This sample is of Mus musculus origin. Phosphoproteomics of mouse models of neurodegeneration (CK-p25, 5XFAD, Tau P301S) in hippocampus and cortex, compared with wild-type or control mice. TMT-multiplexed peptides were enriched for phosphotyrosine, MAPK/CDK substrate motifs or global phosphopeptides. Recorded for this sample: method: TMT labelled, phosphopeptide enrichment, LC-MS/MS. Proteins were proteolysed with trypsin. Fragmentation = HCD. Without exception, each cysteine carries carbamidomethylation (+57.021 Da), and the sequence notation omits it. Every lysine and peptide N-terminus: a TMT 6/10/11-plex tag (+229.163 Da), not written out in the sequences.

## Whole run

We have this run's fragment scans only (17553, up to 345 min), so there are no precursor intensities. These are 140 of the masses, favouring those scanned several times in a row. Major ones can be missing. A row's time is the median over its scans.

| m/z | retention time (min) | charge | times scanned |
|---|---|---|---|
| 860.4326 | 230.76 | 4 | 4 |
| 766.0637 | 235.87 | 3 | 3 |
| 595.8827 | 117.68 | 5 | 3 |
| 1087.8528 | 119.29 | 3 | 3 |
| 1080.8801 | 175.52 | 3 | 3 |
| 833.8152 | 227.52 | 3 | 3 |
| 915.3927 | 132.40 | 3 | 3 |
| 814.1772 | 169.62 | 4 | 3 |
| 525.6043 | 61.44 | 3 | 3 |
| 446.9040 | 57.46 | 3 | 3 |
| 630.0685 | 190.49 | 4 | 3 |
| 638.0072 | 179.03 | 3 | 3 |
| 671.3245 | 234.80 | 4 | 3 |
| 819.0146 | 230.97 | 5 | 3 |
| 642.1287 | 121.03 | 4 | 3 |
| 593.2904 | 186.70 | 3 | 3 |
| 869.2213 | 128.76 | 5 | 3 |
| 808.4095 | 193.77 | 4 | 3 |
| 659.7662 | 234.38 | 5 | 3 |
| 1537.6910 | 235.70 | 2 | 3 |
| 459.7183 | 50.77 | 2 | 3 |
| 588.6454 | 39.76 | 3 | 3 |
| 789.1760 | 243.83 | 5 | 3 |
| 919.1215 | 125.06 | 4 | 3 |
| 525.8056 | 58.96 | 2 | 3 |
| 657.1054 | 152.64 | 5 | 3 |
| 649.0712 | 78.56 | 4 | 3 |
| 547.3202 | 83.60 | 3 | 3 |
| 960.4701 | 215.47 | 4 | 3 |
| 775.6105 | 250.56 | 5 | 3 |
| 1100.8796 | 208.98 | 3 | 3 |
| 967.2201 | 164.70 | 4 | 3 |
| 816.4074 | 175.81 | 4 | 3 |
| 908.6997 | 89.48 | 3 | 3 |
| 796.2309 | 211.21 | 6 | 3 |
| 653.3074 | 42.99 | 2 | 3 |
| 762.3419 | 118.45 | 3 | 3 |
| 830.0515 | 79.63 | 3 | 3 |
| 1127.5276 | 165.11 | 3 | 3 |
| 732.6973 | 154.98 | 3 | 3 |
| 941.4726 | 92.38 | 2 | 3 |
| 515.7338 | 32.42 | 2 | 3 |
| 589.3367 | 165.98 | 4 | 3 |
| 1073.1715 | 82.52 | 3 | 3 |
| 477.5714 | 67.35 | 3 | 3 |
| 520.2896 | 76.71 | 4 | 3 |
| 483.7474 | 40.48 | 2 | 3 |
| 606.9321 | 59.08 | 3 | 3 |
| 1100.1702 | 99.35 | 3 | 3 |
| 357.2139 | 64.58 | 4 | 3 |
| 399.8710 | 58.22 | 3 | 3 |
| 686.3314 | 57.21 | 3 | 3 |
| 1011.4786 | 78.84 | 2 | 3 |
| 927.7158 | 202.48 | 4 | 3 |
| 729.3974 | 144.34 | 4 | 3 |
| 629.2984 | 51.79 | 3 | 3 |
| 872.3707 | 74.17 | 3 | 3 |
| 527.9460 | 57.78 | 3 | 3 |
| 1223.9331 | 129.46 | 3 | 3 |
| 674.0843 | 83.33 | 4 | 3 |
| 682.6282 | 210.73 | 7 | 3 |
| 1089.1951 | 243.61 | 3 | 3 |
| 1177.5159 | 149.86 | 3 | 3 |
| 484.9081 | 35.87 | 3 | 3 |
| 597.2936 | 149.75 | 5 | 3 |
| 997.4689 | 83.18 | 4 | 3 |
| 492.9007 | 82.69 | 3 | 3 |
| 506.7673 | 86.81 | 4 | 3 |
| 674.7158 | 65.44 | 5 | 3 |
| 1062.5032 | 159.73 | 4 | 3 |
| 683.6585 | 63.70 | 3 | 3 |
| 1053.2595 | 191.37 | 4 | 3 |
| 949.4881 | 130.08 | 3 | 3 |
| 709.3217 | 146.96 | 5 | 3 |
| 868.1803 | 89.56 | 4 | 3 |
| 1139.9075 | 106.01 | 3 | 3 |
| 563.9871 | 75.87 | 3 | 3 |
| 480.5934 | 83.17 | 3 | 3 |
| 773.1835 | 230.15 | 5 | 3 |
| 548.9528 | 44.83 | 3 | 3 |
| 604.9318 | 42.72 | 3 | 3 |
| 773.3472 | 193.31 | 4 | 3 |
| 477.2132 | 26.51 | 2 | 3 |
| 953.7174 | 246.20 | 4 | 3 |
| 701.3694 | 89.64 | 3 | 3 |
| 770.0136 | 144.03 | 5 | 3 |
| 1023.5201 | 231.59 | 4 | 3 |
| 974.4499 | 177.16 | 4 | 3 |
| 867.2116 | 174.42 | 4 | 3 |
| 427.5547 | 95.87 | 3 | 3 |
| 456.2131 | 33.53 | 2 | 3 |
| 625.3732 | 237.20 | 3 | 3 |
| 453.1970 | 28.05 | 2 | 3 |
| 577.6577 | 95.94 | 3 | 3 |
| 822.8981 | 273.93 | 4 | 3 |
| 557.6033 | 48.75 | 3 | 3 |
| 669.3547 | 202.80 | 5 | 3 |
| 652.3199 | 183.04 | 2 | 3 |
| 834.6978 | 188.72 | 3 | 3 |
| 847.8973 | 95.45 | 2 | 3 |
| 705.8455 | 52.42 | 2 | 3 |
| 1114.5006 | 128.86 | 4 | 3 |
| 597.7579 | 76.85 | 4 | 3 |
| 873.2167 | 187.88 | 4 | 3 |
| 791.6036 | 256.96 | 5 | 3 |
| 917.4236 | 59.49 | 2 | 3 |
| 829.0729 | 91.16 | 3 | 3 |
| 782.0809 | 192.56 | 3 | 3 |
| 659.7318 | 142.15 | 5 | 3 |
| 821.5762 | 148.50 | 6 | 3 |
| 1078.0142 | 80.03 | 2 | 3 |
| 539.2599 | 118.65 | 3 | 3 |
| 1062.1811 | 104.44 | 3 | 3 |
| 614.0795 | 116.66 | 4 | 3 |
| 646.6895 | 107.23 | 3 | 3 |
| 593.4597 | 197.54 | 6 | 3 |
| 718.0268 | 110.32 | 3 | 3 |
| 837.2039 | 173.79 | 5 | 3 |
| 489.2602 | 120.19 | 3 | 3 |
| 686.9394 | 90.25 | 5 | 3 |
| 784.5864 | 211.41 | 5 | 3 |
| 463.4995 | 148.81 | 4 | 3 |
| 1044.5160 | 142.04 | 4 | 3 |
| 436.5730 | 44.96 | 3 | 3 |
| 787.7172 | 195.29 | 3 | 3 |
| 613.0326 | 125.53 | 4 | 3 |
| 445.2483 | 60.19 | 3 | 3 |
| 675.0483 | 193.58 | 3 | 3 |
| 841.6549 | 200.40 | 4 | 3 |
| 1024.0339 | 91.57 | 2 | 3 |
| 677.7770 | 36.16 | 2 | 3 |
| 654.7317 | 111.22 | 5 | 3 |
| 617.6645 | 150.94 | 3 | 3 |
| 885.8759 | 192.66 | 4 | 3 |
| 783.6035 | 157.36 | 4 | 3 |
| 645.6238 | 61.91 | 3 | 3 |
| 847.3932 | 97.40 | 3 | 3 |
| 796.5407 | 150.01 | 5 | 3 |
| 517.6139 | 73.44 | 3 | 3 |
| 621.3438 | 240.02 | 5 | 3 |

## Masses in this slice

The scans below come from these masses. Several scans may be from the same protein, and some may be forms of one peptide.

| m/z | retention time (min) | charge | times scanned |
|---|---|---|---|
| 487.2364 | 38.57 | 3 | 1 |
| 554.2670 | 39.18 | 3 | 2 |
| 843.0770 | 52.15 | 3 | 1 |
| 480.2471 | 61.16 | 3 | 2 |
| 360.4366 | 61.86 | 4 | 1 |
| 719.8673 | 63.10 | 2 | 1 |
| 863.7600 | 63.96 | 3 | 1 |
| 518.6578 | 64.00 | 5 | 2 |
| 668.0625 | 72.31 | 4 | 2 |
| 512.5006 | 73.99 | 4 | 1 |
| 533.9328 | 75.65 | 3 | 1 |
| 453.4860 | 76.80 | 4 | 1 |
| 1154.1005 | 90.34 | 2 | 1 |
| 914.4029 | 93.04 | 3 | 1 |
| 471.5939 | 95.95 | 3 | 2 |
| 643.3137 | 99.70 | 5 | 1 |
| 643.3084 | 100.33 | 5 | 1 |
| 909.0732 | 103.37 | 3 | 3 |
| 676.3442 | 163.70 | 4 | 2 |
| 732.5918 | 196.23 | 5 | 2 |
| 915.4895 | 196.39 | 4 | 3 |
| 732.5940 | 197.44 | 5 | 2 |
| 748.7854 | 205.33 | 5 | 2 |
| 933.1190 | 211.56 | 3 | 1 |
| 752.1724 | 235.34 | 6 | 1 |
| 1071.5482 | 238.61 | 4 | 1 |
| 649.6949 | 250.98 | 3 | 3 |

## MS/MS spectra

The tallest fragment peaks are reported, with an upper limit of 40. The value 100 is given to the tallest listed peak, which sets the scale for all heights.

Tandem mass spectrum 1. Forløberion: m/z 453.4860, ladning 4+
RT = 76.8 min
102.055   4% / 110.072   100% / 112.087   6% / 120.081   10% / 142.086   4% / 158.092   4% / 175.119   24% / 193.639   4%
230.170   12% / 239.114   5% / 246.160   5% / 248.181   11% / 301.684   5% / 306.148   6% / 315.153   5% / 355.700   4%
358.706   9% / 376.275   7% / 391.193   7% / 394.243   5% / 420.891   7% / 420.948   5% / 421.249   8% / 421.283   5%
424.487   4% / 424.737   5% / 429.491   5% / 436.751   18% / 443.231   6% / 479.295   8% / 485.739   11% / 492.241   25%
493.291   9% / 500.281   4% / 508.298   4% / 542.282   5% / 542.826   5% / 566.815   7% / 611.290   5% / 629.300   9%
Fragment annotation:
- y1, 175.12
- y3, 391.19
- y4, 492.24
- y5, 629.30
- y5++, 315.15
- b1++, 193.64
- b6++, 485.74
- b7++, 542.28
- y1-NH3, 158.09
- y5-H2O, 611.29
- y5-H2O++, 306.15
- b3-H3PO4++, 301.68
- b4-H3PO4++, 358.71
- b6-H3PO4++, 436.75
- b7-H3PO4++, 493.29
- b8-H3PO4++, 542.83
- internal HT, 239.11
- imm. E, 102.06
- imm. H, 110.07
- imm. R-NH3, 112.09
- imm. F, 120.08
- whole tag, 230.17
Likeliest peptide: RFS(ph)NVGLVHTSER
Assignment confidence: 0.99
Protein: SRC kinase signaling inhibitor 1 (Srcin1, Q9QWI6)

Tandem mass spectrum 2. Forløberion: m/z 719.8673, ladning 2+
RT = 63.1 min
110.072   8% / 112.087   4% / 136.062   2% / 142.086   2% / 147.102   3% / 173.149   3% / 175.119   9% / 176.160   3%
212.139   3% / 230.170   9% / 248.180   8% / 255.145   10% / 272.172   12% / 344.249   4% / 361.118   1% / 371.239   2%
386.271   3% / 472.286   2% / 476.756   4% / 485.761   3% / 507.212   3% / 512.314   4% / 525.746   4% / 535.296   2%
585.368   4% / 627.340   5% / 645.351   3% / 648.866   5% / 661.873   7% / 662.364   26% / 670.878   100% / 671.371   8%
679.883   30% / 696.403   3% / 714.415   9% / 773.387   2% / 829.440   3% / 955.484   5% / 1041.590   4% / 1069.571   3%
Fragment annotation:
- y1, 175.12
- y2, 272.17
- y3, 371.24
- y4, 472.29
- y5, 585.37
- y6, 714.42
- y7, 829.44
- b1, 386.27
- y2-NH3, 255.15
- y6-H2O, 696.40
- y9-H3PO4, 955.48
- b3-H3PO4, 512.31
- b4-H3PO4, 627.34
- b7-H3PO4++, 485.76
- b7-H2O++, 525.75
- b8-H3PO4++, 535.30
- parent-H3PO4++, 670.88
- imm. R-NH3, 112.09
- whole tag, 230.17
Likeliest peptide: RGS(ph)DELTVPR
Assignment confidence: 0.99
Protein: SRC kinase signaling inhibitor 1 (Srcin1, Q9QWI6)

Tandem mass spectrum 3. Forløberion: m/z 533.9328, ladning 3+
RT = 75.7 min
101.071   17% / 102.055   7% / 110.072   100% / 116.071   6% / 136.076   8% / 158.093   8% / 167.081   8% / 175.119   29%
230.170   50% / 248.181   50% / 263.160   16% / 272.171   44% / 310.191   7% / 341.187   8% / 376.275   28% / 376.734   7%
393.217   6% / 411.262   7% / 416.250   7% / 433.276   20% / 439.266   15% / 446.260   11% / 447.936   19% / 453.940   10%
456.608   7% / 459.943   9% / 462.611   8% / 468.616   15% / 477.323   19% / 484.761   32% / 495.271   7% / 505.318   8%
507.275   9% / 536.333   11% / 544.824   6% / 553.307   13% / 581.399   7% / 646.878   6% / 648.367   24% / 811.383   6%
Fragment annotation:
- y1, 175.12
- y7++, 393.22
- b4, 648.37
- y1-NH3, 158.09
- b2-H2O, 446.26
- imm. H, 110.07
- whole tag, 230.17
Likeliest peptide: SFPSS(ph)HGLTTTR
Assignment confidence: 0.35
Alternatives: S(ph)FPSSHGLTTTR [0.30]; SFPS(ph)SHGLTTTR [0.25]
Protein: SRC kinase signaling inhibitor 1 (Srcin1, Q9QWI6)

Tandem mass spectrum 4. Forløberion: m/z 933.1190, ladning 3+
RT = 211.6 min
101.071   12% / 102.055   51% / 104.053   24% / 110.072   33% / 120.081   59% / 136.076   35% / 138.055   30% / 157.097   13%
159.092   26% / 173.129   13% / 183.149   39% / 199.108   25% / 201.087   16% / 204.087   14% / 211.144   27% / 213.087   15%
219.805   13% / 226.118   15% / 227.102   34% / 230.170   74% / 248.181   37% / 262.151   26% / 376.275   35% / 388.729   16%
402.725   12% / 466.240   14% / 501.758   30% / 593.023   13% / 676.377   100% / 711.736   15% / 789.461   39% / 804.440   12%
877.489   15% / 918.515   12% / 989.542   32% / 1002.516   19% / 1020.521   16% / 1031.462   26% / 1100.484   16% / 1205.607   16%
Fragment annotation:
- y2, 262.15
- y4, 466.24
- y6, 676.38
- y7, 789.46
- y9, 989.54
- y11, 1205.61
- b7, 1031.46
- b6-H3PO4, 804.44
- b8-H3PO4, 1020.52
- b8-H2O, 1100.48
- imm. E, 102.06
- imm. M, 104.05
- imm. F, 120.08
- imm. Y, 136.08
- whole tag, 230.17
Likeliest peptide: LSYAS(ph)AESLETMSEAELPLGFSR
Assignment confidence: 0.60
Alternatives: LS(ph)YASAESLETMSEAELPLGFSR [0.30]
Protein: SRC kinase signaling inhibitor 1 (Srcin1, Q9QWI6)

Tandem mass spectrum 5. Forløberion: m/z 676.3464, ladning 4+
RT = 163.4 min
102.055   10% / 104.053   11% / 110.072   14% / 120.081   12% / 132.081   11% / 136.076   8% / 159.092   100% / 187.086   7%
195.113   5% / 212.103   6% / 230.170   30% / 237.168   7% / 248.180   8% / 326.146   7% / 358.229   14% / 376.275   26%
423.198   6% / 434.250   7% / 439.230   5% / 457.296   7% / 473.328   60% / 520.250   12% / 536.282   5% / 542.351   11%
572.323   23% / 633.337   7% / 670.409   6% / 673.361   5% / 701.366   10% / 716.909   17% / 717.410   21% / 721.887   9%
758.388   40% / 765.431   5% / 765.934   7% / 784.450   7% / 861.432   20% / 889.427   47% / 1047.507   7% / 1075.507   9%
Fragment annotation:
- y1, 376.28
- y2, 473.33
- y2++, 237.17
- b1, 358.23
- b2, 457.30
- b3, 572.32
- b4, 701.37
- b5, 758.39
- b6, 889.43
- b7, 1075.51
- y3-H3PO4, 542.35
- y4-H3PO4, 670.41
- y5-H3PO4, 784.45
- y11-H3PO4++, 716.91
- y12-H3PO4++, 765.43
- a6, 861.43
- a7, 1047.51
- internal PP, 195.11
- internal PN, 212.10
- internal PNN, 326.15
- internal PPNN, 423.20
- internal PNNL, 439.23
- internal PPPNN, 520.25
- internal PPNNL, 536.28
- internal PPPNNL, 633.34
- imm. E, 102.06
- imm. M, 104.05
- imm. W, 159.09
- whole tag, 230.17
- y11-H3PO4++ 13C, 717.41
- y12-H3PO4++ 13C, 765.93
Likeliest peptide: QVDEGMWPPPNNLLNQS(ph)PK
Assignment confidence: 0.99
Protein: SRC kinase signaling inhibitor 1 (Srcin1, Q9QWI6)

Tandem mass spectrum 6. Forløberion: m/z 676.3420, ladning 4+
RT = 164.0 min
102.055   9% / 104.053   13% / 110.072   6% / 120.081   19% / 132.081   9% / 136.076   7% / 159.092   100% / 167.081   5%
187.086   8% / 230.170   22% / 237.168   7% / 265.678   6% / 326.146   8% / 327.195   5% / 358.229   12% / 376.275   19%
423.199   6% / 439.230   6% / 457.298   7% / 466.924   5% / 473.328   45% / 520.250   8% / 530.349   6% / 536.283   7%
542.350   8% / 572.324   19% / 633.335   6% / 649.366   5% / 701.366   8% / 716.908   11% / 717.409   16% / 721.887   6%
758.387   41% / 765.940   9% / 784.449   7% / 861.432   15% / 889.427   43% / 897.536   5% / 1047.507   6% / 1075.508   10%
The same precursor as scan 5. The peaks in common include that scan's b3, b4, b5, b6, b7, y1, y2 and y2++.
Fragment annotation:
- y1, 376.28
- y2, 473.33
- y2++, 237.17
- b1, 358.23
- b2, 457.30
- b3, 572.32
- b4, 701.37
- b5, 758.39
- b6, 889.43
- b7, 1075.51
- y3-H3PO4, 542.35
- y5-H3PO4, 784.45
- y6-H3PO4, 897.54
- y11-H3PO4++, 716.91
- a6, 861.43
- a7, 1047.51
- internal PNN, 326.15
- internal PPNN, 423.20
- internal PNNL, 439.23
- internal PPPNN, 520.25
- internal PPNNL, 536.28
- internal PPPNNL, 633.34
- internal PPNNLL, 649.37
- imm. E, 102.06
- imm. M, 104.05
- imm. W, 159.09
- whole tag, 230.17
- y11-H3PO4++ 13C, 717.41
Likeliest peptide: QVDEGMWPPPNNLLNQS(ph)PK
Assignment confidence: 0.99
Protein: SRC kinase signaling inhibitor 1 (Srcin1, Q9QWI6)

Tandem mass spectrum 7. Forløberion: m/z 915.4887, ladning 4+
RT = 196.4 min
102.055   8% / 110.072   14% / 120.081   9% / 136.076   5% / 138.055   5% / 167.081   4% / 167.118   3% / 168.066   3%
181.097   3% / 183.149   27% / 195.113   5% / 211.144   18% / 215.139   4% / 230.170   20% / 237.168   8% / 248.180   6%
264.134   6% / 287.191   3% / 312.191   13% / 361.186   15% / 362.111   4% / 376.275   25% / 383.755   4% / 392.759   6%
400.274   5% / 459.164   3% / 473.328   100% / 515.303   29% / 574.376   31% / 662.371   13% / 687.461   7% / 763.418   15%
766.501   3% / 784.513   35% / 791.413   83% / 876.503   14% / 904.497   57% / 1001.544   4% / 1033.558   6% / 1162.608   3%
Fragment annotation:
- y1, 376.28
- y2, 473.33
- y2++, 237.17
- y3, 574.38
- y4, 687.46
- y5, 784.51
- y5++, 392.76
- b1, 287.19
- b2, 400.27
- b3, 515.30
- b4, 662.37
- b5, 791.41
- b6, 904.50
- b7, 1001.54
- y5-H2O, 766.50
- y5-H2O++, 383.76
- a5, 763.42
- a6, 876.50
- internal PP-CO, 167.12
- internal IP-CO, 183.15
- internal PP, 195.11
- internal IP, 211.14
- internal LT, 215.14
- internal TPL, 312.19
- internal PPS(ph), 362.11
- internal PPPS(ph), 459.16
- imm. E, 102.06
- imm. H, 110.07
- imm. F, 120.08
- whole tag, 230.17
Likeliest peptide: GLDFEIPPPS(ph)PPLNLHELSGPAEGTPLTPK
Assignment confidence: 0.50
Alternatives: GLDFEIPPPSPPLNLHELSGPAEGT(ph)PLTPK [0.25]; GLDFEIPPPSPPLNLHELS(ph)GPAEGTPLTPK [0.15]
Protein: SRC kinase signaling inhibitor 1 (Srcin1, Q9QWI6)

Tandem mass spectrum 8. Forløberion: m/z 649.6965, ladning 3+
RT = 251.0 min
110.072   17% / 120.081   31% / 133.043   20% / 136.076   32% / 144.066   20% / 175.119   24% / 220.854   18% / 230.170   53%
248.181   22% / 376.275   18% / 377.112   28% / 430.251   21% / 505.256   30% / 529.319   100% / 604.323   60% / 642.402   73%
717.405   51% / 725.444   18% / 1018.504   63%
Fragment annotation:
- y1, 175.12
- y4, 505.26
- y5, 604.32
- y6, 717.41
- b2, 430.25
- b3, 529.32
- b4, 642.40
- b7, 1018.50
- b5-H2O, 725.44
- internal TCD, 377.11
- imm. C(cam), 133.04
- whole tag, 230.17
Likeliest peptide: AEVITCDVLLVCIGR
Assignment confidence: 0.99
Protein: Dihydrolipoyl dehydrogenase, mitochondrial (Dld, O08749)

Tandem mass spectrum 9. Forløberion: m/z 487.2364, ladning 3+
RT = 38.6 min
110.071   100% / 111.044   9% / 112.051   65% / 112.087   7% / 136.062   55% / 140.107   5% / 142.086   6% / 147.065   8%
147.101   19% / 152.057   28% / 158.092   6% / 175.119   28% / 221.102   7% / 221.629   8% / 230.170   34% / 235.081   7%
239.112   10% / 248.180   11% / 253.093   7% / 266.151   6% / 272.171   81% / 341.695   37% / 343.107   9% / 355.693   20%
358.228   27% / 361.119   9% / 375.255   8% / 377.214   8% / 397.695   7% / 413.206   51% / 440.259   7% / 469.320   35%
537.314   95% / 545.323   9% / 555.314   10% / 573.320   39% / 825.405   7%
Fragment annotation:
- y1, 175.12
- y2, 272.17
- b1, 358.23
- b3, 573.32
- b4++, 355.69
- b5, 825.41
- b5++, 413.21
- y1-NH3, 158.09
- y4-H3PO4, 440.26
- y5-H3PO4, 537.31
- a3, 545.32
- internal HD, 253.09
- imm. H, 110.07
- imm. R-NH3, 112.09
- whole tag, 230.17
Likeliest peptide: QQSHDPVS(ph)PR
Assignment confidence: 0.99
Protein: WW domain-containing adapter protein with coiled-coil (Wac, Q924H7)

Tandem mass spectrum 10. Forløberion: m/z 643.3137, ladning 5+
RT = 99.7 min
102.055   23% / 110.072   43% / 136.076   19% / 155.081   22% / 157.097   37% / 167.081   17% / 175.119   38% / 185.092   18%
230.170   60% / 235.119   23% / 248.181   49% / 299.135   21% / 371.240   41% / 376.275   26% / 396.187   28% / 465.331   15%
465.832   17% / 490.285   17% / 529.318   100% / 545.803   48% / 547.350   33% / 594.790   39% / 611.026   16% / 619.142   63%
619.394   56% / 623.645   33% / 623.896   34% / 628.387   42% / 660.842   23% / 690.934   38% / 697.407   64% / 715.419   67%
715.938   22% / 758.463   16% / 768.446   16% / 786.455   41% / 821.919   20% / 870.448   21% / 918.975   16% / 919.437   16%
Fragment annotation:
- y1, 175.12
- y3, 371.24
- b3, 529.32
- b4, 628.39
- b5, 715.42
- b6, 786.46
- b5-H2O, 697.41
- b6-H2O, 768.45
- a6, 758.46
- internal PSGG, 299.14
- internal PSGGP, 396.19
- imm. H, 110.07
- imm. Y, 136.08
- whole tag, 230.17
Likeliest peptide: LADVSAPSGGPPPPHS(ph)PYSGPPSRGS(ph)PVR
Assignment confidence: 0.15
Alternatives: LADVSAPS(ph)GGPPPPHS(ph)PYSGPPSRGSPVR [0.10]; LADVSAPSGGPPPPHS(ph)PYS(ph)GPPSRGSPVR [0.05]; LADVSAPSGGPPPPHS(ph)PYSGPPS(ph)RGSPVR [0.05]
Protein: SRC kinase signaling inhibitor 1 (Srcin1, Q9QWI6), if the peptide is right

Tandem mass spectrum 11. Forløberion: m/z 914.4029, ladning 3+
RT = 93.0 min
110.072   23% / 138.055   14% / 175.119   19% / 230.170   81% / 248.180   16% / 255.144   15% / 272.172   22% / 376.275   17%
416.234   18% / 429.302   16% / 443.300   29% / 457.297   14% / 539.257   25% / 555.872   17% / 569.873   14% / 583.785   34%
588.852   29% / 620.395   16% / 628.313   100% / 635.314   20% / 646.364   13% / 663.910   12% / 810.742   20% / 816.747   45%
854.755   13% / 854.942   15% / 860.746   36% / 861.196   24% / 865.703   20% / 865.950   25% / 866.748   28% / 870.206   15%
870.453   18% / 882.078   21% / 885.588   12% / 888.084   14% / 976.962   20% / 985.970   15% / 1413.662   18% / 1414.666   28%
Fragment annotation:
- y1, 175.12
- y2, 272.17
- y5, 635.31
- b2, 416.23
- b4, 628.31
- y2-NH3, 255.14
- y13-CH4SO, 1413.66
- b9-H3PO4++, 583.79
- whole tag, 230.17
- y13-CH4SO 13C, 1414.67
Likeliest peptide: GEPDPERSS(ph)PPM(ox)LSADDAEYPR
Assignment confidence: 0.70
Alternatives: GEPDPERS(ph)SPPM(ox)LSADDAEYPR [0.15]
Protein: SRC kinase signaling inhibitor 1 (Srcin1, Q9QWI6)

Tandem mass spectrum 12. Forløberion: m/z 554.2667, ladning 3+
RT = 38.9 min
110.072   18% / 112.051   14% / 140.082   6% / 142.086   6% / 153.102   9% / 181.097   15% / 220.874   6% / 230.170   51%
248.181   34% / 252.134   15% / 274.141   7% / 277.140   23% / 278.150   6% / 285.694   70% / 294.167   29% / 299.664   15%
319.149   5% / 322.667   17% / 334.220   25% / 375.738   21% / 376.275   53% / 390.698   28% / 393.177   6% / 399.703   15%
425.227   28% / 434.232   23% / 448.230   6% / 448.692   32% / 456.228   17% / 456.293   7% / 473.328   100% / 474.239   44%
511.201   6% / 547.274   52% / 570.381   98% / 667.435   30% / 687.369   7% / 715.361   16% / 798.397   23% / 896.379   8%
Fragment annotation:
- y1, 376.28
- b3, 547.27
- b5, 715.36
- a5, 687.37
- whole tag, 230.17
Likeliest peptide: MADPAECS(ph)IK via the M+1 peak
Assignment confidence: 0.45
Protein: Kinesin heavy chain isoform 5C (Kif5c, P28738), if the peptide is right

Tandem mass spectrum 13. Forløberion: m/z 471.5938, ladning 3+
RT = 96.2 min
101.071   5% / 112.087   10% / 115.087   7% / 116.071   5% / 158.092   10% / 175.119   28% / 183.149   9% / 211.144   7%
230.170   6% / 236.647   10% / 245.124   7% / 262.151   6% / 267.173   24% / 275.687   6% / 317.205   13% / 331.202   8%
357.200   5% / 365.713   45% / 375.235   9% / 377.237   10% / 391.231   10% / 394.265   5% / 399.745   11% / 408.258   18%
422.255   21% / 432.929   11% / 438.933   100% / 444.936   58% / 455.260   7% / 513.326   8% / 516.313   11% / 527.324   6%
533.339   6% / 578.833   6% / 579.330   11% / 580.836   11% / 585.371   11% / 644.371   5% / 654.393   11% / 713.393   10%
Fragment annotation:
- y1, 175.12
- y2, 262.15
- y3, 375.24
- y4++, 236.65
- y5, 585.37
- b1, 377.24
- b2, 533.34
- b2++, 267.17
- b3++, 331.20
- y1-NH3, 158.09
- y2-NH3, 245.12
- y4-NH3, 455.26
- y6-H3PO4, 654.39
- b2-NH3, 516.31
- b3-NH3, 644.37
- b4-H3PO4++, 365.71
- b5-H3PO4++, 422.26
- b7-H3PO4++, 527.32
- parent-H3PO4+++, 438.93
- internal LP-CO, 183.15
- internal LP, 211.14
- imm. Q, 101.07
- imm. R-NH3, 112.09
- whole tag, 230.17
Likeliest peptide: FRQS(ph)LPLSR
Assignment confidence: 0.99
Protein: SRC kinase signaling inhibitor 1 (Srcin1, Q9QWI6)

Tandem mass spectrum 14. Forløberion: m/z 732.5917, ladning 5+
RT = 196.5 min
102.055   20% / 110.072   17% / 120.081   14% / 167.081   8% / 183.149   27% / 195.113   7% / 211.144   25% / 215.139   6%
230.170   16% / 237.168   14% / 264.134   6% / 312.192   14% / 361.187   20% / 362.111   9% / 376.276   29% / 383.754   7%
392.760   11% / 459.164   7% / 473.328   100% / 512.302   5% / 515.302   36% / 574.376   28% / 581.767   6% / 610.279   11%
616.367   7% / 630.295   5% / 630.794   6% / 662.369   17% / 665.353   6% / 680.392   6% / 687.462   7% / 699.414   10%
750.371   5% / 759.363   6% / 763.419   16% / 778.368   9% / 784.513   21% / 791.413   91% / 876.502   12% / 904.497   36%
Fragment annotation:
- y1, 376.28
- y2, 473.33
- y2++, 237.17
- y3, 574.38
- y4, 687.46
- y5, 784.51
- y5++, 392.76
- b3, 515.30
- b4, 662.37
- b5, 791.41
- b6, 904.50
- y5-H2O++, 383.75
- a5, 763.42
- a6, 876.50
- internal IP-CO, 183.15
- internal PP, 195.11
- internal IP, 211.14
- internal LT, 215.14
- internal TPL, 312.19
- internal PPS(ph), 362.11
- internal PPPS(ph), 459.16
- imm. E, 102.06
- imm. H, 110.07
- imm. F, 120.08
- whole tag, 230.17
Likeliest peptide: GLDFEIPPPS(ph)PPLNLHELSGPAEGTPLTPK
Assignment confidence: 0.55
Alternatives: GLDFEIPPPSPPLNLHELSGPAEGT(ph)PLTPK [0.25]; GLDFEIPPPSPPLNLHELS(ph)GPAEGTPLTPK [0.10]
Protein: SRC kinase signaling inhibitor 1 (Srcin1, Q9QWI6)

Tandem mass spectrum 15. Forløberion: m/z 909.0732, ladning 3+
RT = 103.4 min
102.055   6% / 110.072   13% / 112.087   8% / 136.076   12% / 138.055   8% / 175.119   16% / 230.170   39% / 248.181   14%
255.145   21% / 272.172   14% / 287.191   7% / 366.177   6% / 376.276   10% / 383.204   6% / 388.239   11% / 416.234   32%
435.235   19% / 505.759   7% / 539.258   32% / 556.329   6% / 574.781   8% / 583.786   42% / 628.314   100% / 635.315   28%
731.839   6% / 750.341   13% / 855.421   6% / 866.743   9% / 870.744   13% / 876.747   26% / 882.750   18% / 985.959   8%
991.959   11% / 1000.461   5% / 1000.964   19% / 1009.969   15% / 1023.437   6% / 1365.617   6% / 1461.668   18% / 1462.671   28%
Fragment annotation:
- y1, 175.12
- y2, 272.17
- y3, 435.24
- y5, 635.32
- y6, 750.34
- y9, 1023.44
- y13, 1461.67
- b1, 287.19
- b2, 416.23
- b4, 628.31
- b7++, 505.76
- y2-NH3, 255.15
- y18-H3PO4++, 1000.46
- b9-H3PO4++, 583.79
- a2, 388.24
- internal PER, 383.20
- imm. E, 102.06
- imm. R-NH3, 112.09
- imm. Y, 136.08
- whole tag, 230.17
- y13 13C, 1462.67
Likeliest peptide: GEPDPERSS(ph)PPMLSADDAEYPR
Assignment confidence: 0.90
Alternatives: GEPDPERS(ph)SPPMLSADDAEYPR [0.05]
Protein: SRC kinase signaling inhibitor 1 (Srcin1, Q9QWI6)

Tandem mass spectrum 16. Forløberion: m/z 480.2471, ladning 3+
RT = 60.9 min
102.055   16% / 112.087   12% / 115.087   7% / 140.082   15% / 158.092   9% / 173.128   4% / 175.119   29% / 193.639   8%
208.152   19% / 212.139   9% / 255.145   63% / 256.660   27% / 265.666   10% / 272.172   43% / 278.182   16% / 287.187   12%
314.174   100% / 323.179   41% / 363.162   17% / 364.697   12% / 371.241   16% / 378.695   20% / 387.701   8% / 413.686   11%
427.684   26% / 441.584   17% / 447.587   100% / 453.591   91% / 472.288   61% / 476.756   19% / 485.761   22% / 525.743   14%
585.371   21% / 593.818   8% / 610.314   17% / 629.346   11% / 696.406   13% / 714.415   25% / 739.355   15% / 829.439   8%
Same neutral mass as scan 2, in a different charge state, but 2 min earlier. Recurring here: scan 2's y1, y2, y3, y4, y5, y6 and y7.
Fragment annotation:
- y1, 175.12
- y2, 272.17
- y3, 371.24
- y4, 472.29
- y5, 585.37
- y6, 714.42
- y7, 829.44
- b1++, 193.64
- b4++, 363.16
- b5++, 427.68
- y1-NH3, 158.09
- y2-NH3, 255.15
- y6-H2O, 696.41
- b3-H3PO4++, 256.66
- b4-H3PO4++, 314.17
- b5-H3PO4++, 378.70
- b7-H3PO4++, 485.76
- b7-H2O++, 525.74
- parent-H3PO4+++, 447.59
- imm. E, 102.06
- imm. R-NH3, 112.09
Likeliest peptide: RGS(ph)DELTVPR
Assignment confidence: 0.99
Protein: SRC kinase signaling inhibitor 1 (Srcin1, Q9QWI6)

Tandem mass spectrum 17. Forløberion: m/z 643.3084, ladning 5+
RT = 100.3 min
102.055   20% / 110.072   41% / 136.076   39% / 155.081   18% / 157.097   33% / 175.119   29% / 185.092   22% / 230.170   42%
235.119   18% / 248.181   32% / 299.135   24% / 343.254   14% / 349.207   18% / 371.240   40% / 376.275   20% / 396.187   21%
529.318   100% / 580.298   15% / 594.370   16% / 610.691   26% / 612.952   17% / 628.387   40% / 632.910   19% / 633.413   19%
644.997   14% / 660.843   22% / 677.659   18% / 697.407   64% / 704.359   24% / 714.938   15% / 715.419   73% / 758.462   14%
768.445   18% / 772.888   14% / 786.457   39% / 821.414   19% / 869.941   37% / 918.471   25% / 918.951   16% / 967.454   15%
Fragment annotation:
- y1, 175.12
- y3, 371.24
- b1, 343.25
- b3, 529.32
- b4, 628.39
- b5, 715.42
- b6, 786.46
- y18-H3PO4++, 967.45
- b5-H2O, 697.41
- b6-H2O, 768.45
- a6, 758.46
- internal GP, 155.08
- internal PS-CO, 157.10
- internal PS, 185.09
- internal PH, 235.12
- internal PSGG, 299.14
- internal PSGGP, 396.19
- imm. H, 110.07
- imm. Y, 136.08
- whole tag, 230.17
Likeliest peptide: LADVSAPSGGPPPPHS(ph)PYSGPPSRGS(ph)PVR
Assignment confidence: 0.35
Alternatives: LADVSAPSGGPPPPHSPYSGPPS(ph)RGS(ph)PVR [0.10]; LADVSAPSGGPPPPHS(ph)PYS(ph)GPPSRGSPVR [0.10]; LADVSAPSGGPPPPHS(ph)PYSGPPS(ph)RGSPVR [0.05]
Protein: SRC kinase signaling inhibitor 1 (Srcin1, Q9QWI6), if the peptide is right

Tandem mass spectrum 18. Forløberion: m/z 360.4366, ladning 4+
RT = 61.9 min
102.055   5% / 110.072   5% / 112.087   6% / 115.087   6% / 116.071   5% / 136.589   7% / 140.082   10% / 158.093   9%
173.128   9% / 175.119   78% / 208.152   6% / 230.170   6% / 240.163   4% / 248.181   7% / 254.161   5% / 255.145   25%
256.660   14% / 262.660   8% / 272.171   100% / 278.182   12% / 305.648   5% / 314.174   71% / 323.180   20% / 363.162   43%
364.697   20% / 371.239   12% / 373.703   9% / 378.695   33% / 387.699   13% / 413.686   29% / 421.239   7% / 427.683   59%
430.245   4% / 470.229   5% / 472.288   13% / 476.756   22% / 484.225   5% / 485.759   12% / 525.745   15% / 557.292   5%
The same neutral mass as scan 16, in a different charge state. Recurring here: that scan's b4++, b5++, y1, y2, y3 and y4.
Fragment annotation:
- y1, 175.12
- y2, 272.17
- y2++, 136.59
- y3, 371.24
- y4, 472.29
- b3++, 305.65
- b4++, 363.16
- b5++, 427.68
- b6++, 484.23
- y1-NH3, 158.09
- y2-H2O, 254.16
- y2-NH3, 255.15
- b3-H3PO4++, 256.66
- b4-H3PO4++, 314.17
- b5-H3PO4++, 378.70
- b7-H3PO4++, 485.76
- b7-H2O++, 525.75
- imm. E, 102.06
- imm. R-NH3, 112.09
- whole tag, 230.17
Likeliest peptide: RGS(ph)DELTVPR
Assignment confidence: 0.99
Protein: SRC kinase signaling inhibitor 1 (Srcin1, Q9QWI6)

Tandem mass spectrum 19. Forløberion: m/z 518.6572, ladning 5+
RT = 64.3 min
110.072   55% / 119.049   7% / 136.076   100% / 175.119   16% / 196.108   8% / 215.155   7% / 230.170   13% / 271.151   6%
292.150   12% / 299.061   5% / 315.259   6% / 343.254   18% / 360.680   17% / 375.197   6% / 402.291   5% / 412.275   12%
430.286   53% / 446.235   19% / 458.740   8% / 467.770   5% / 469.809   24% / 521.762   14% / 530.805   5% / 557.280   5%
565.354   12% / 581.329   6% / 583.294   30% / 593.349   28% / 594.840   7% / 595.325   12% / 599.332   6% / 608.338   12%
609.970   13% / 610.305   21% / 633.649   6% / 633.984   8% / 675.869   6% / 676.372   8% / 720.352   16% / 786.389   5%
Fragment annotation:
- y1, 175.12
- y3, 375.20
- y4, 446.24
- y5, 583.29
- y5++, 292.15
- y6, 720.35
- y6++, 360.68
- y8++, 458.74
- b1, 343.25
- b2, 430.29
- b3, 593.35
- b7++, 467.77
- b10++, 608.34
- y10-H3PO4++, 521.76
- y11-H3PO4++, 557.28
- b2-H2O, 412.28
- b10-H2O++, 599.33
- a1, 315.26
- a2, 402.29
- a3, 565.35
- internal GGR, 271.15
- imm. H, 110.07
- imm. Y, 136.08
- whole tag, 230.17
Likeliest peptide: LSYAGGRPPSYAGS(ph)PVHHAAER
Assignment confidence: 0.98
Protein: SRC kinase signaling inhibitor 1 (Srcin1, Q9QWI6)

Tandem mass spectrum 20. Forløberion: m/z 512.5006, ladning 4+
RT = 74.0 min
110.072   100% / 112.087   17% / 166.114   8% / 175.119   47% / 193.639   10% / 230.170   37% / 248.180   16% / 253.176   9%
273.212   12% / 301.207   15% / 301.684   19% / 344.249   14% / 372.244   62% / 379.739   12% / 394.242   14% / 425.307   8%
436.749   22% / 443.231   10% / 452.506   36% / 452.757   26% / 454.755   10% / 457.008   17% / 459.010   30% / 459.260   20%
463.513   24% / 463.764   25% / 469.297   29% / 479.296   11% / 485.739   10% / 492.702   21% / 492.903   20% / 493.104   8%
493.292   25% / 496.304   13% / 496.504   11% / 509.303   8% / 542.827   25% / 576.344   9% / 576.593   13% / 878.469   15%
Against scan 1, this peptide measures about 236.06 Da heavier. Recurring here: scan 1's b1++, b6++ and y1.
Fragment annotation:
- y1, 175.12
- y2++, 166.11
- b1++, 193.64
- b6++, 485.74
- y3-NH3, 443.23
- b3-H3PO4++, 301.68
- b6-H3PO4++, 436.75
- b7-H3PO4++, 493.29
- b8-H3PO4++, 542.83
- imm. H, 110.07
- imm. R-NH3, 112.09
- whole tag, 230.17
Likeliest peptide: RFS(ph)NVGLVHTS(ph)ERR
Assignment confidence: 0.70
Alternatives: RFS(ph)NVGLVHT(ph)SERR [0.25]
Protein: SRC kinase signaling inhibitor 1 (Srcin1, Q9QWI6)

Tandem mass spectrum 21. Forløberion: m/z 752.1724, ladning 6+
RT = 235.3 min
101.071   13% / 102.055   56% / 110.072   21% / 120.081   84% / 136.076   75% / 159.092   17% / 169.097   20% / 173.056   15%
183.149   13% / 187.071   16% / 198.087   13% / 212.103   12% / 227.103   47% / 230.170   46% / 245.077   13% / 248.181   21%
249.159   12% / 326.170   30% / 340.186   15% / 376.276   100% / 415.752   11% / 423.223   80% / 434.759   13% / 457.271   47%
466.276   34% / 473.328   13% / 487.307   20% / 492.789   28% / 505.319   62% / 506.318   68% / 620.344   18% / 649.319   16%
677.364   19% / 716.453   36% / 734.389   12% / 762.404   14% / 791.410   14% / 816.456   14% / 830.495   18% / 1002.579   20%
Fragment annotation:
- y1, 376.28
- y2, 505.32
- y3, 620.34
- y4, 677.36
- y5, 734.39
- y6, 791.41
- b2, 506.32
- b4, 716.45
- b5, 830.50
- b7, 1002.58
- y2-H2O, 487.31
- internal PLD, 326.17
- internal PEL, 340.19
- internal PPLD, 423.22
- internal PPLDPE, 649.32
- imm. E, 102.06
- imm. Y, 136.08
- whole tag, 230.17
Likeliest peptide: YLPLNTALY(ph)EPPLDPELPALDSDGDS(ph)DDGEDGGGDEK
Assignment confidence: 0.25
Alternatives: YLPLNTALY(ph)EPPLDPELPALDS(ph)DGDSDDGEDGGGDEK [0.25]; YLPLNTALYEPPLDPELPALDS(ph)DGDS(ph)DDGEDGGGDEK [0.15]; YLPLNT(ph)ALY(ph)EPPLDPELPALDSDGDSDDGEDGGGDEK [0.05]
Protein: PHD finger protein 10 (Phf10, Q9D8M7), if the peptide is right

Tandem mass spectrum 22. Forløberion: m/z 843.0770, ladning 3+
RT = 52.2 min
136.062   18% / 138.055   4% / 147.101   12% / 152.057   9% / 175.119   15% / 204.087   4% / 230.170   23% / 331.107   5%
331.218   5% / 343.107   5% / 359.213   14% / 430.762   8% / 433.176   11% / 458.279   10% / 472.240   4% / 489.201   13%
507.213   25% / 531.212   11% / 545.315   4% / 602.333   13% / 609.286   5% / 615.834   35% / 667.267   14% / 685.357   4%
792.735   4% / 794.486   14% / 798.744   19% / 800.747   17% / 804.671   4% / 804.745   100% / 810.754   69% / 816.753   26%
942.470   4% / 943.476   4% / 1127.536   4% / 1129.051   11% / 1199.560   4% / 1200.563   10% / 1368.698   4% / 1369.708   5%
Fragment annotation:
- y1, 175.12
- y6++, 430.76
- y10++, 615.83
- b1, 359.21
- b2, 458.28
- b3, 545.32
- b4, 602.33
- b7, 942.47
- a1, 331.22
- whole tag, 230.17
- b7 13C, 943.48
Likeliest peptide: EVSGPNETSS(ph)PGSEKPSGSR
Assignment confidence: 0.60
Alternatives: EVSGPNETS(ph)SPGSEKPSGSR [0.15]; EVSGPNET(ph)SSPGSEKPSGSR [0.10]
Protein: SRC kinase signaling inhibitor 1 (Srcin1, Q9QWI6)

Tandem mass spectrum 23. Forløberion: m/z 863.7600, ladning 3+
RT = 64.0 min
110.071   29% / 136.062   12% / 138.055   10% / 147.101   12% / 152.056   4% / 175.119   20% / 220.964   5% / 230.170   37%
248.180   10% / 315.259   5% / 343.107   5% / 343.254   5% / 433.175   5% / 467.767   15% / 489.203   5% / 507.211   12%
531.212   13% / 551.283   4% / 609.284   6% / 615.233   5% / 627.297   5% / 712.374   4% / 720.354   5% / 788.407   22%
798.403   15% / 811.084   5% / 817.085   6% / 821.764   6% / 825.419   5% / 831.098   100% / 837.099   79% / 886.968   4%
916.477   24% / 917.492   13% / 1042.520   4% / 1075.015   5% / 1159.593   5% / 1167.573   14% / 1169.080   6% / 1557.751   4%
Same neutral mass as scan 19, in a different charge state and at about the same time. Recurring here: that scan's b1, b7++, y1 and y6.
Fragment annotation:
- y1, 175.12
- y6, 720.35
- y8, 916.48
- b1, 343.25
- b7++, 467.77
- y10-H3PO4, 1042.52
- y15-H3PO4, 1557.75
- y21-H3PO4++, 1075.02
- b7-NH3, 917.49
- b14-H3PO4++, 788.41
- a1, 315.26
- parent-H3PO4+++, 831.10
- imm. H, 110.07
- whole tag, 230.17
Likeliest peptide: LSYAGGRPPSYAGS(ph)PVHHAAER
Assignment confidence: 0.90
Protein: SRC kinase signaling inhibitor 1 (Srcin1, Q9QWI6)

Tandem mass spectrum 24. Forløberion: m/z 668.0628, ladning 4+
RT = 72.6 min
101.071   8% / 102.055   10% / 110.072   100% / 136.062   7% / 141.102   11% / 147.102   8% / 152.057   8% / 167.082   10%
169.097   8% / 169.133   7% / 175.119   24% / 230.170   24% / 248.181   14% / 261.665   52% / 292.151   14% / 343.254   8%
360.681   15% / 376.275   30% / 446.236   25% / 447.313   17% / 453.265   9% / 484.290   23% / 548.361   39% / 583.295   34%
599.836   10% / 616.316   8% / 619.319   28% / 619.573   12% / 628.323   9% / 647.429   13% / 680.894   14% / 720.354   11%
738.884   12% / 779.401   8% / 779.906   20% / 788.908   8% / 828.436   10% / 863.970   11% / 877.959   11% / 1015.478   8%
Fragment annotation:
- y1, 175.12
- y4, 446.24
- y5, 583.30
- y5++, 292.15
- y6, 720.35
- y6++, 360.68
- b1, 343.25
- imm. E, 102.06
- imm. H, 110.07
- whole tag, 230.17
Likeliest peptide: LSY(ph)AGGRPPSY(ph)AGSPVHHAAER
Assignment confidence: 0.15
Alternatives: LS(ph)YAGGRPPSYAGS(ph)PVHHAAER [0.10]; LS(ph)Y(ph)AGGRPPSYAGSPVHHAAER [0.10]; LS(ph)YAGGRPPSY(ph)AGSPVHHAAER [0.05]
Protein: SRC kinase signaling inhibitor 1 (Srcin1, Q9QWI6), if the peptide is right

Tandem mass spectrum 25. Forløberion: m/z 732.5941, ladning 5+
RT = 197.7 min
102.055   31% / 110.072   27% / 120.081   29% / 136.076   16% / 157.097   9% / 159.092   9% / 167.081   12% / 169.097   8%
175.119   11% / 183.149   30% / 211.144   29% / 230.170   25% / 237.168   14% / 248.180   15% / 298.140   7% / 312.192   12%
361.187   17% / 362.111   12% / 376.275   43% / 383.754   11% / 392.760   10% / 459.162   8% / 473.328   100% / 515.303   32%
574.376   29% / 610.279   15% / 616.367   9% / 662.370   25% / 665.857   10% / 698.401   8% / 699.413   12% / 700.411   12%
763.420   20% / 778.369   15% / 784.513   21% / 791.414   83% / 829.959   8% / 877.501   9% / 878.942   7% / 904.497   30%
Fragment annotation:
- y1, 376.28
- y2, 473.33
- y2++, 237.17
- y3, 574.38
- y5, 784.51
- y5++, 392.76
- b3, 515.30
- b4, 662.37
- b5, 791.41
- b6, 904.50
- y5-H2O++, 383.75
- a5, 763.42
- internal PA, 169.10
- internal IP-CO, 183.15
- internal IP, 211.14
- internal PAE, 298.14
- internal TPL, 312.19
- internal PPS(ph), 362.11
- internal PPPS(ph), 459.16
- imm. E, 102.06
- imm. H, 110.07
- imm. F, 120.08
- whole tag, 230.17
Likeliest peptide: GLDFEIPPPS(ph)PPLNLHELSGPAEGTPLTPK
Assignment confidence: 0.50
Alternatives: GLDFEIPPPSPPLNLHELSGPAEGT(ph)PLTPK [0.25]; GLDFEIPPPSPPLNLHELS(ph)GPAEGTPLTPK [0.10]
Protein: SRC kinase signaling inhibitor 1 (Srcin1, Q9QWI6)

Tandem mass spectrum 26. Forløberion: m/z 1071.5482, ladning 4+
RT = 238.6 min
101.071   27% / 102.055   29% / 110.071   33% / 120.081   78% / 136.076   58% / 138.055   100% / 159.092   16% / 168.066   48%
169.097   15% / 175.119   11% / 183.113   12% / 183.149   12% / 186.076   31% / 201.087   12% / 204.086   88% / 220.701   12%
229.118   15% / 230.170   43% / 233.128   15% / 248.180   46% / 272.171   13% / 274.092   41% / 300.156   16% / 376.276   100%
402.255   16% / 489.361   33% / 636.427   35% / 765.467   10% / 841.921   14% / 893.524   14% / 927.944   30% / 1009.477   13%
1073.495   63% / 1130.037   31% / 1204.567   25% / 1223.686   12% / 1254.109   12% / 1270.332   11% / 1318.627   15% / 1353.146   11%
Fragment annotation:
- y1, 376.28
- y2, 489.36
- y3, 636.43
- y4, 765.47
- y5, 893.52
- b2, 402.26
- b17++, 1073.50
- b18++, 1130.04
- b22++, 1353.15
- internal VEA, 300.16
- imm. Q, 101.07
- imm. E, 102.06
- imm. H, 110.07
- imm. F, 120.08
- imm. Y, 136.08
- whole tag, 230.17
Likeliest peptide: ATPPQIVNGNHYCGDYELFVEAVEQDTLQEFLK
Assignment confidence: 0.90
Protein: SH3 domain-binding glutamic acid-rich-like protein 3 (Sh3bgrl3, Q91VW3)

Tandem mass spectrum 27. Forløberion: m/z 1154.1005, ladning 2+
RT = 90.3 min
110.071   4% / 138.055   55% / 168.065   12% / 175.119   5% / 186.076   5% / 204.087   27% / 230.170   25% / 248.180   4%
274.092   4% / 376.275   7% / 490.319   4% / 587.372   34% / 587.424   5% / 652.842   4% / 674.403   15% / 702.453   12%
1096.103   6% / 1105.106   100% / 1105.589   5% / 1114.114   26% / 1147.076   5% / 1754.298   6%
Fragment annotation:
- y1, 376.28
- y3, 490.32
- y4, 587.37
- y5, 674.40
- b1, 587.42
- b2, 702.45
- parent-H3PO4++, 1105.11
- whole tag, 230.17
Likeliest peptide: KDSGSSS(ph)VFAESPGGK
Assignment confidence: 0.25
Alternatives: KDSGSS(ph)SVFAESPGGK [0.20]; KDSGS(ph)SSVFAESPGGK [0.20]; KDS(ph)GSSSVFAESPGGK [0.20]
Protein: SRC kinase signaling inhibitor 1 (Srcin1, Q9QWI6)

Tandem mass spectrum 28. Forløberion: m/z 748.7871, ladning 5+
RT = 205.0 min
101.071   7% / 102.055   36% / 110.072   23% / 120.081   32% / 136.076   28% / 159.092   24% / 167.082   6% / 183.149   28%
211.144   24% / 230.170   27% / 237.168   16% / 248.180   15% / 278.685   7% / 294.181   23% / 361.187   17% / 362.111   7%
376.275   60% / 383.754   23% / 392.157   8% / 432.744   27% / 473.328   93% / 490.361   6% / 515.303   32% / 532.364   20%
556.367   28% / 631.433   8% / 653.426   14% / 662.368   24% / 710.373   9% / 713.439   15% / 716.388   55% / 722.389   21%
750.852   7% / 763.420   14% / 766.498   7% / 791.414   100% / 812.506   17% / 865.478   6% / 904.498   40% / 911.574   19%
Fragment annotation:
- y1, 376.28
- y2, 473.33
- y2++, 237.17
- y5++, 432.74
- b3, 515.30
- b4, 662.37
- b5, 791.41
- b6, 904.50
- y3-H3PO4, 556.37
- y3-H3PO4++, 278.69
- y5-H3PO4, 766.50
- y5-H3PO4++, 383.75
- a5, 763.42
- internal IP-CO, 183.15
- internal IP, 211.14
- internal PPS(ph), 362.11
- internal PLT(ph), 392.16
- imm. E, 102.06
- imm. H, 110.07
- imm. F, 120.08
- whole tag, 230.17
Likeliest peptide: GLDFEIPPPS(ph)PPLNLHELSGPAEGTPLT(ph)PK via the M+1 peak
Assignment confidence: 0.55
Alternatives: GLDFEIPPPSPPLNLHELSGPAEGT(ph)PLT(ph)PK via the M+1 peak [0.20]; GLDFEIPPPSPPLNLHELS(ph)GPAEGTPLT(ph)PK via the M+1 peak [0.10]
Protein: SRC kinase signaling inhibitor 1 (Srcin1, Q9QWI6)

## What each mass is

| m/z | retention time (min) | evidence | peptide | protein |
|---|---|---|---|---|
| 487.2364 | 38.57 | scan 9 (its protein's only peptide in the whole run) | QQSHDPVS(ph)PR | Wac (rests on one peptide) |
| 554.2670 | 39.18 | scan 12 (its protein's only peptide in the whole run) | MADPAECS(ph)IK via the M+1 peak (only a guess) | Kif5c, if the peptide is right (rests on one peptide) |
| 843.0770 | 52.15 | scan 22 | EVSGPNETSS(ph)PGSEKPSGSR (site uncertain) | Srcin1 |
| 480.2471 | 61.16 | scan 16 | RGS(ph)DELTVPR | Srcin1 |
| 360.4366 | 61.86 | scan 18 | RGS(ph)DELTVPR | Srcin1 |
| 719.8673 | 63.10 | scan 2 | RGS(ph)DELTVPR | Srcin1 |
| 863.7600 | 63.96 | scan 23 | LSYAGGRPPSYAGS(ph)PVHHAAER | Srcin1 |
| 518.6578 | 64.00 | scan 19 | LSYAGGRPPSYAGS(ph)PVHHAAER | Srcin1 |
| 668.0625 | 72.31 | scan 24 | LSY(ph)AGGRPPSY(ph)AGSPVHHAAER (only a guess) | Srcin1, if the peptide is right |
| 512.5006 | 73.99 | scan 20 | RFS(ph)NVGLVHTS(ph)ERR (site uncertain) | Srcin1 |
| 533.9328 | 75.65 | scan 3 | SFPSS(ph)HGLTTTR (site uncertain) | Srcin1 |
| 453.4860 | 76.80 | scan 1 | RFS(ph)NVGLVHTSER | Srcin1 |
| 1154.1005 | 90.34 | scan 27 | KDSGSSS(ph)VFAESPGGK (site uncertain) | Srcin1 |
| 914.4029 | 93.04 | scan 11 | GEPDPERSS(ph)PPM(ox)LSADDAEYPR (site uncertain) | Srcin1 |
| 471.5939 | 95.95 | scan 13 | FRQS(ph)LPLSR | Srcin1 |
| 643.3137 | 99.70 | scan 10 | LADVSAPSGGPPPPHS(ph)PYSGPPSRGS(ph)PVR (only a guess) | Srcin1, if the peptide is right |
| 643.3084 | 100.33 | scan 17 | LADVSAPSGGPPPPHS(ph)PYSGPPSRGS(ph)PVR (only a guess) | Srcin1, if the peptide is right |
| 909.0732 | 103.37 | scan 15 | GEPDPERSS(ph)PPMLSADDAEYPR (site uncertain) | Srcin1 |
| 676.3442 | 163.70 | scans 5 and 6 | QVDEGMWPPPNNLLNQS(ph)PK | Srcin1 |
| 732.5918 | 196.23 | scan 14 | GLDFEIPPPS(ph)PPLNLHELSGPAEGTPLTPK (site uncertain) | Srcin1 |
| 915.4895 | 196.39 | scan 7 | GLDFEIPPPS(ph)PPLNLHELSGPAEGTPLTPK (site uncertain) | Srcin1 |
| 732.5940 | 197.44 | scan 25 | GLDFEIPPPS(ph)PPLNLHELSGPAEGTPLTPK (site uncertain) | Srcin1 |
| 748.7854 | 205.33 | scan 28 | GLDFEIPPPS(ph)PPLNLHELSGPAEGTPLT(ph)PK via the M+1 peak (site uncertain) | Srcin1 |
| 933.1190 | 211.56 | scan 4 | LSYAS(ph)AESLETMSEAELPLGFSR (site uncertain) | Srcin1 |
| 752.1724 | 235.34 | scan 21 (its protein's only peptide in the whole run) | YLPLNTALY(ph)EPPLDPELPALDSDGDS(ph)DDGEDGGGDEK (only a guess) | Phf10, if the peptide is right (rests on one peptide) |
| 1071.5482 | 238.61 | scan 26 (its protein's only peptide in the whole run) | ATPPQIVNGNHYCGDYELFVEAVEQDTLQEFLK | Sh3bgrl3 (rests on one peptide) |
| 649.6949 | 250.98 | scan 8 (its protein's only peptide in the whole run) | AEVITCDVLLVCIGR | Dld (rests on one peptide) |

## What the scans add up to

- Scans 1, 2, 3, 4, 5, 6, 7, 11, 13, 14, 15, 16, 18, 19, 20, 22, 23, 25, 27 and 28: 12 peptides of SRC kinase signaling inhibitor 1 (Srcin1, Q9QWI6). These scans cover residues 39-60, 77-90, 204-226, 230-238, 398-419, 577-592, 895-913, 924-953, 1052-1061, 1079-1090 and 1213-1232 of its 1250 residues. Scans 10, 17 and 24 may belong here too.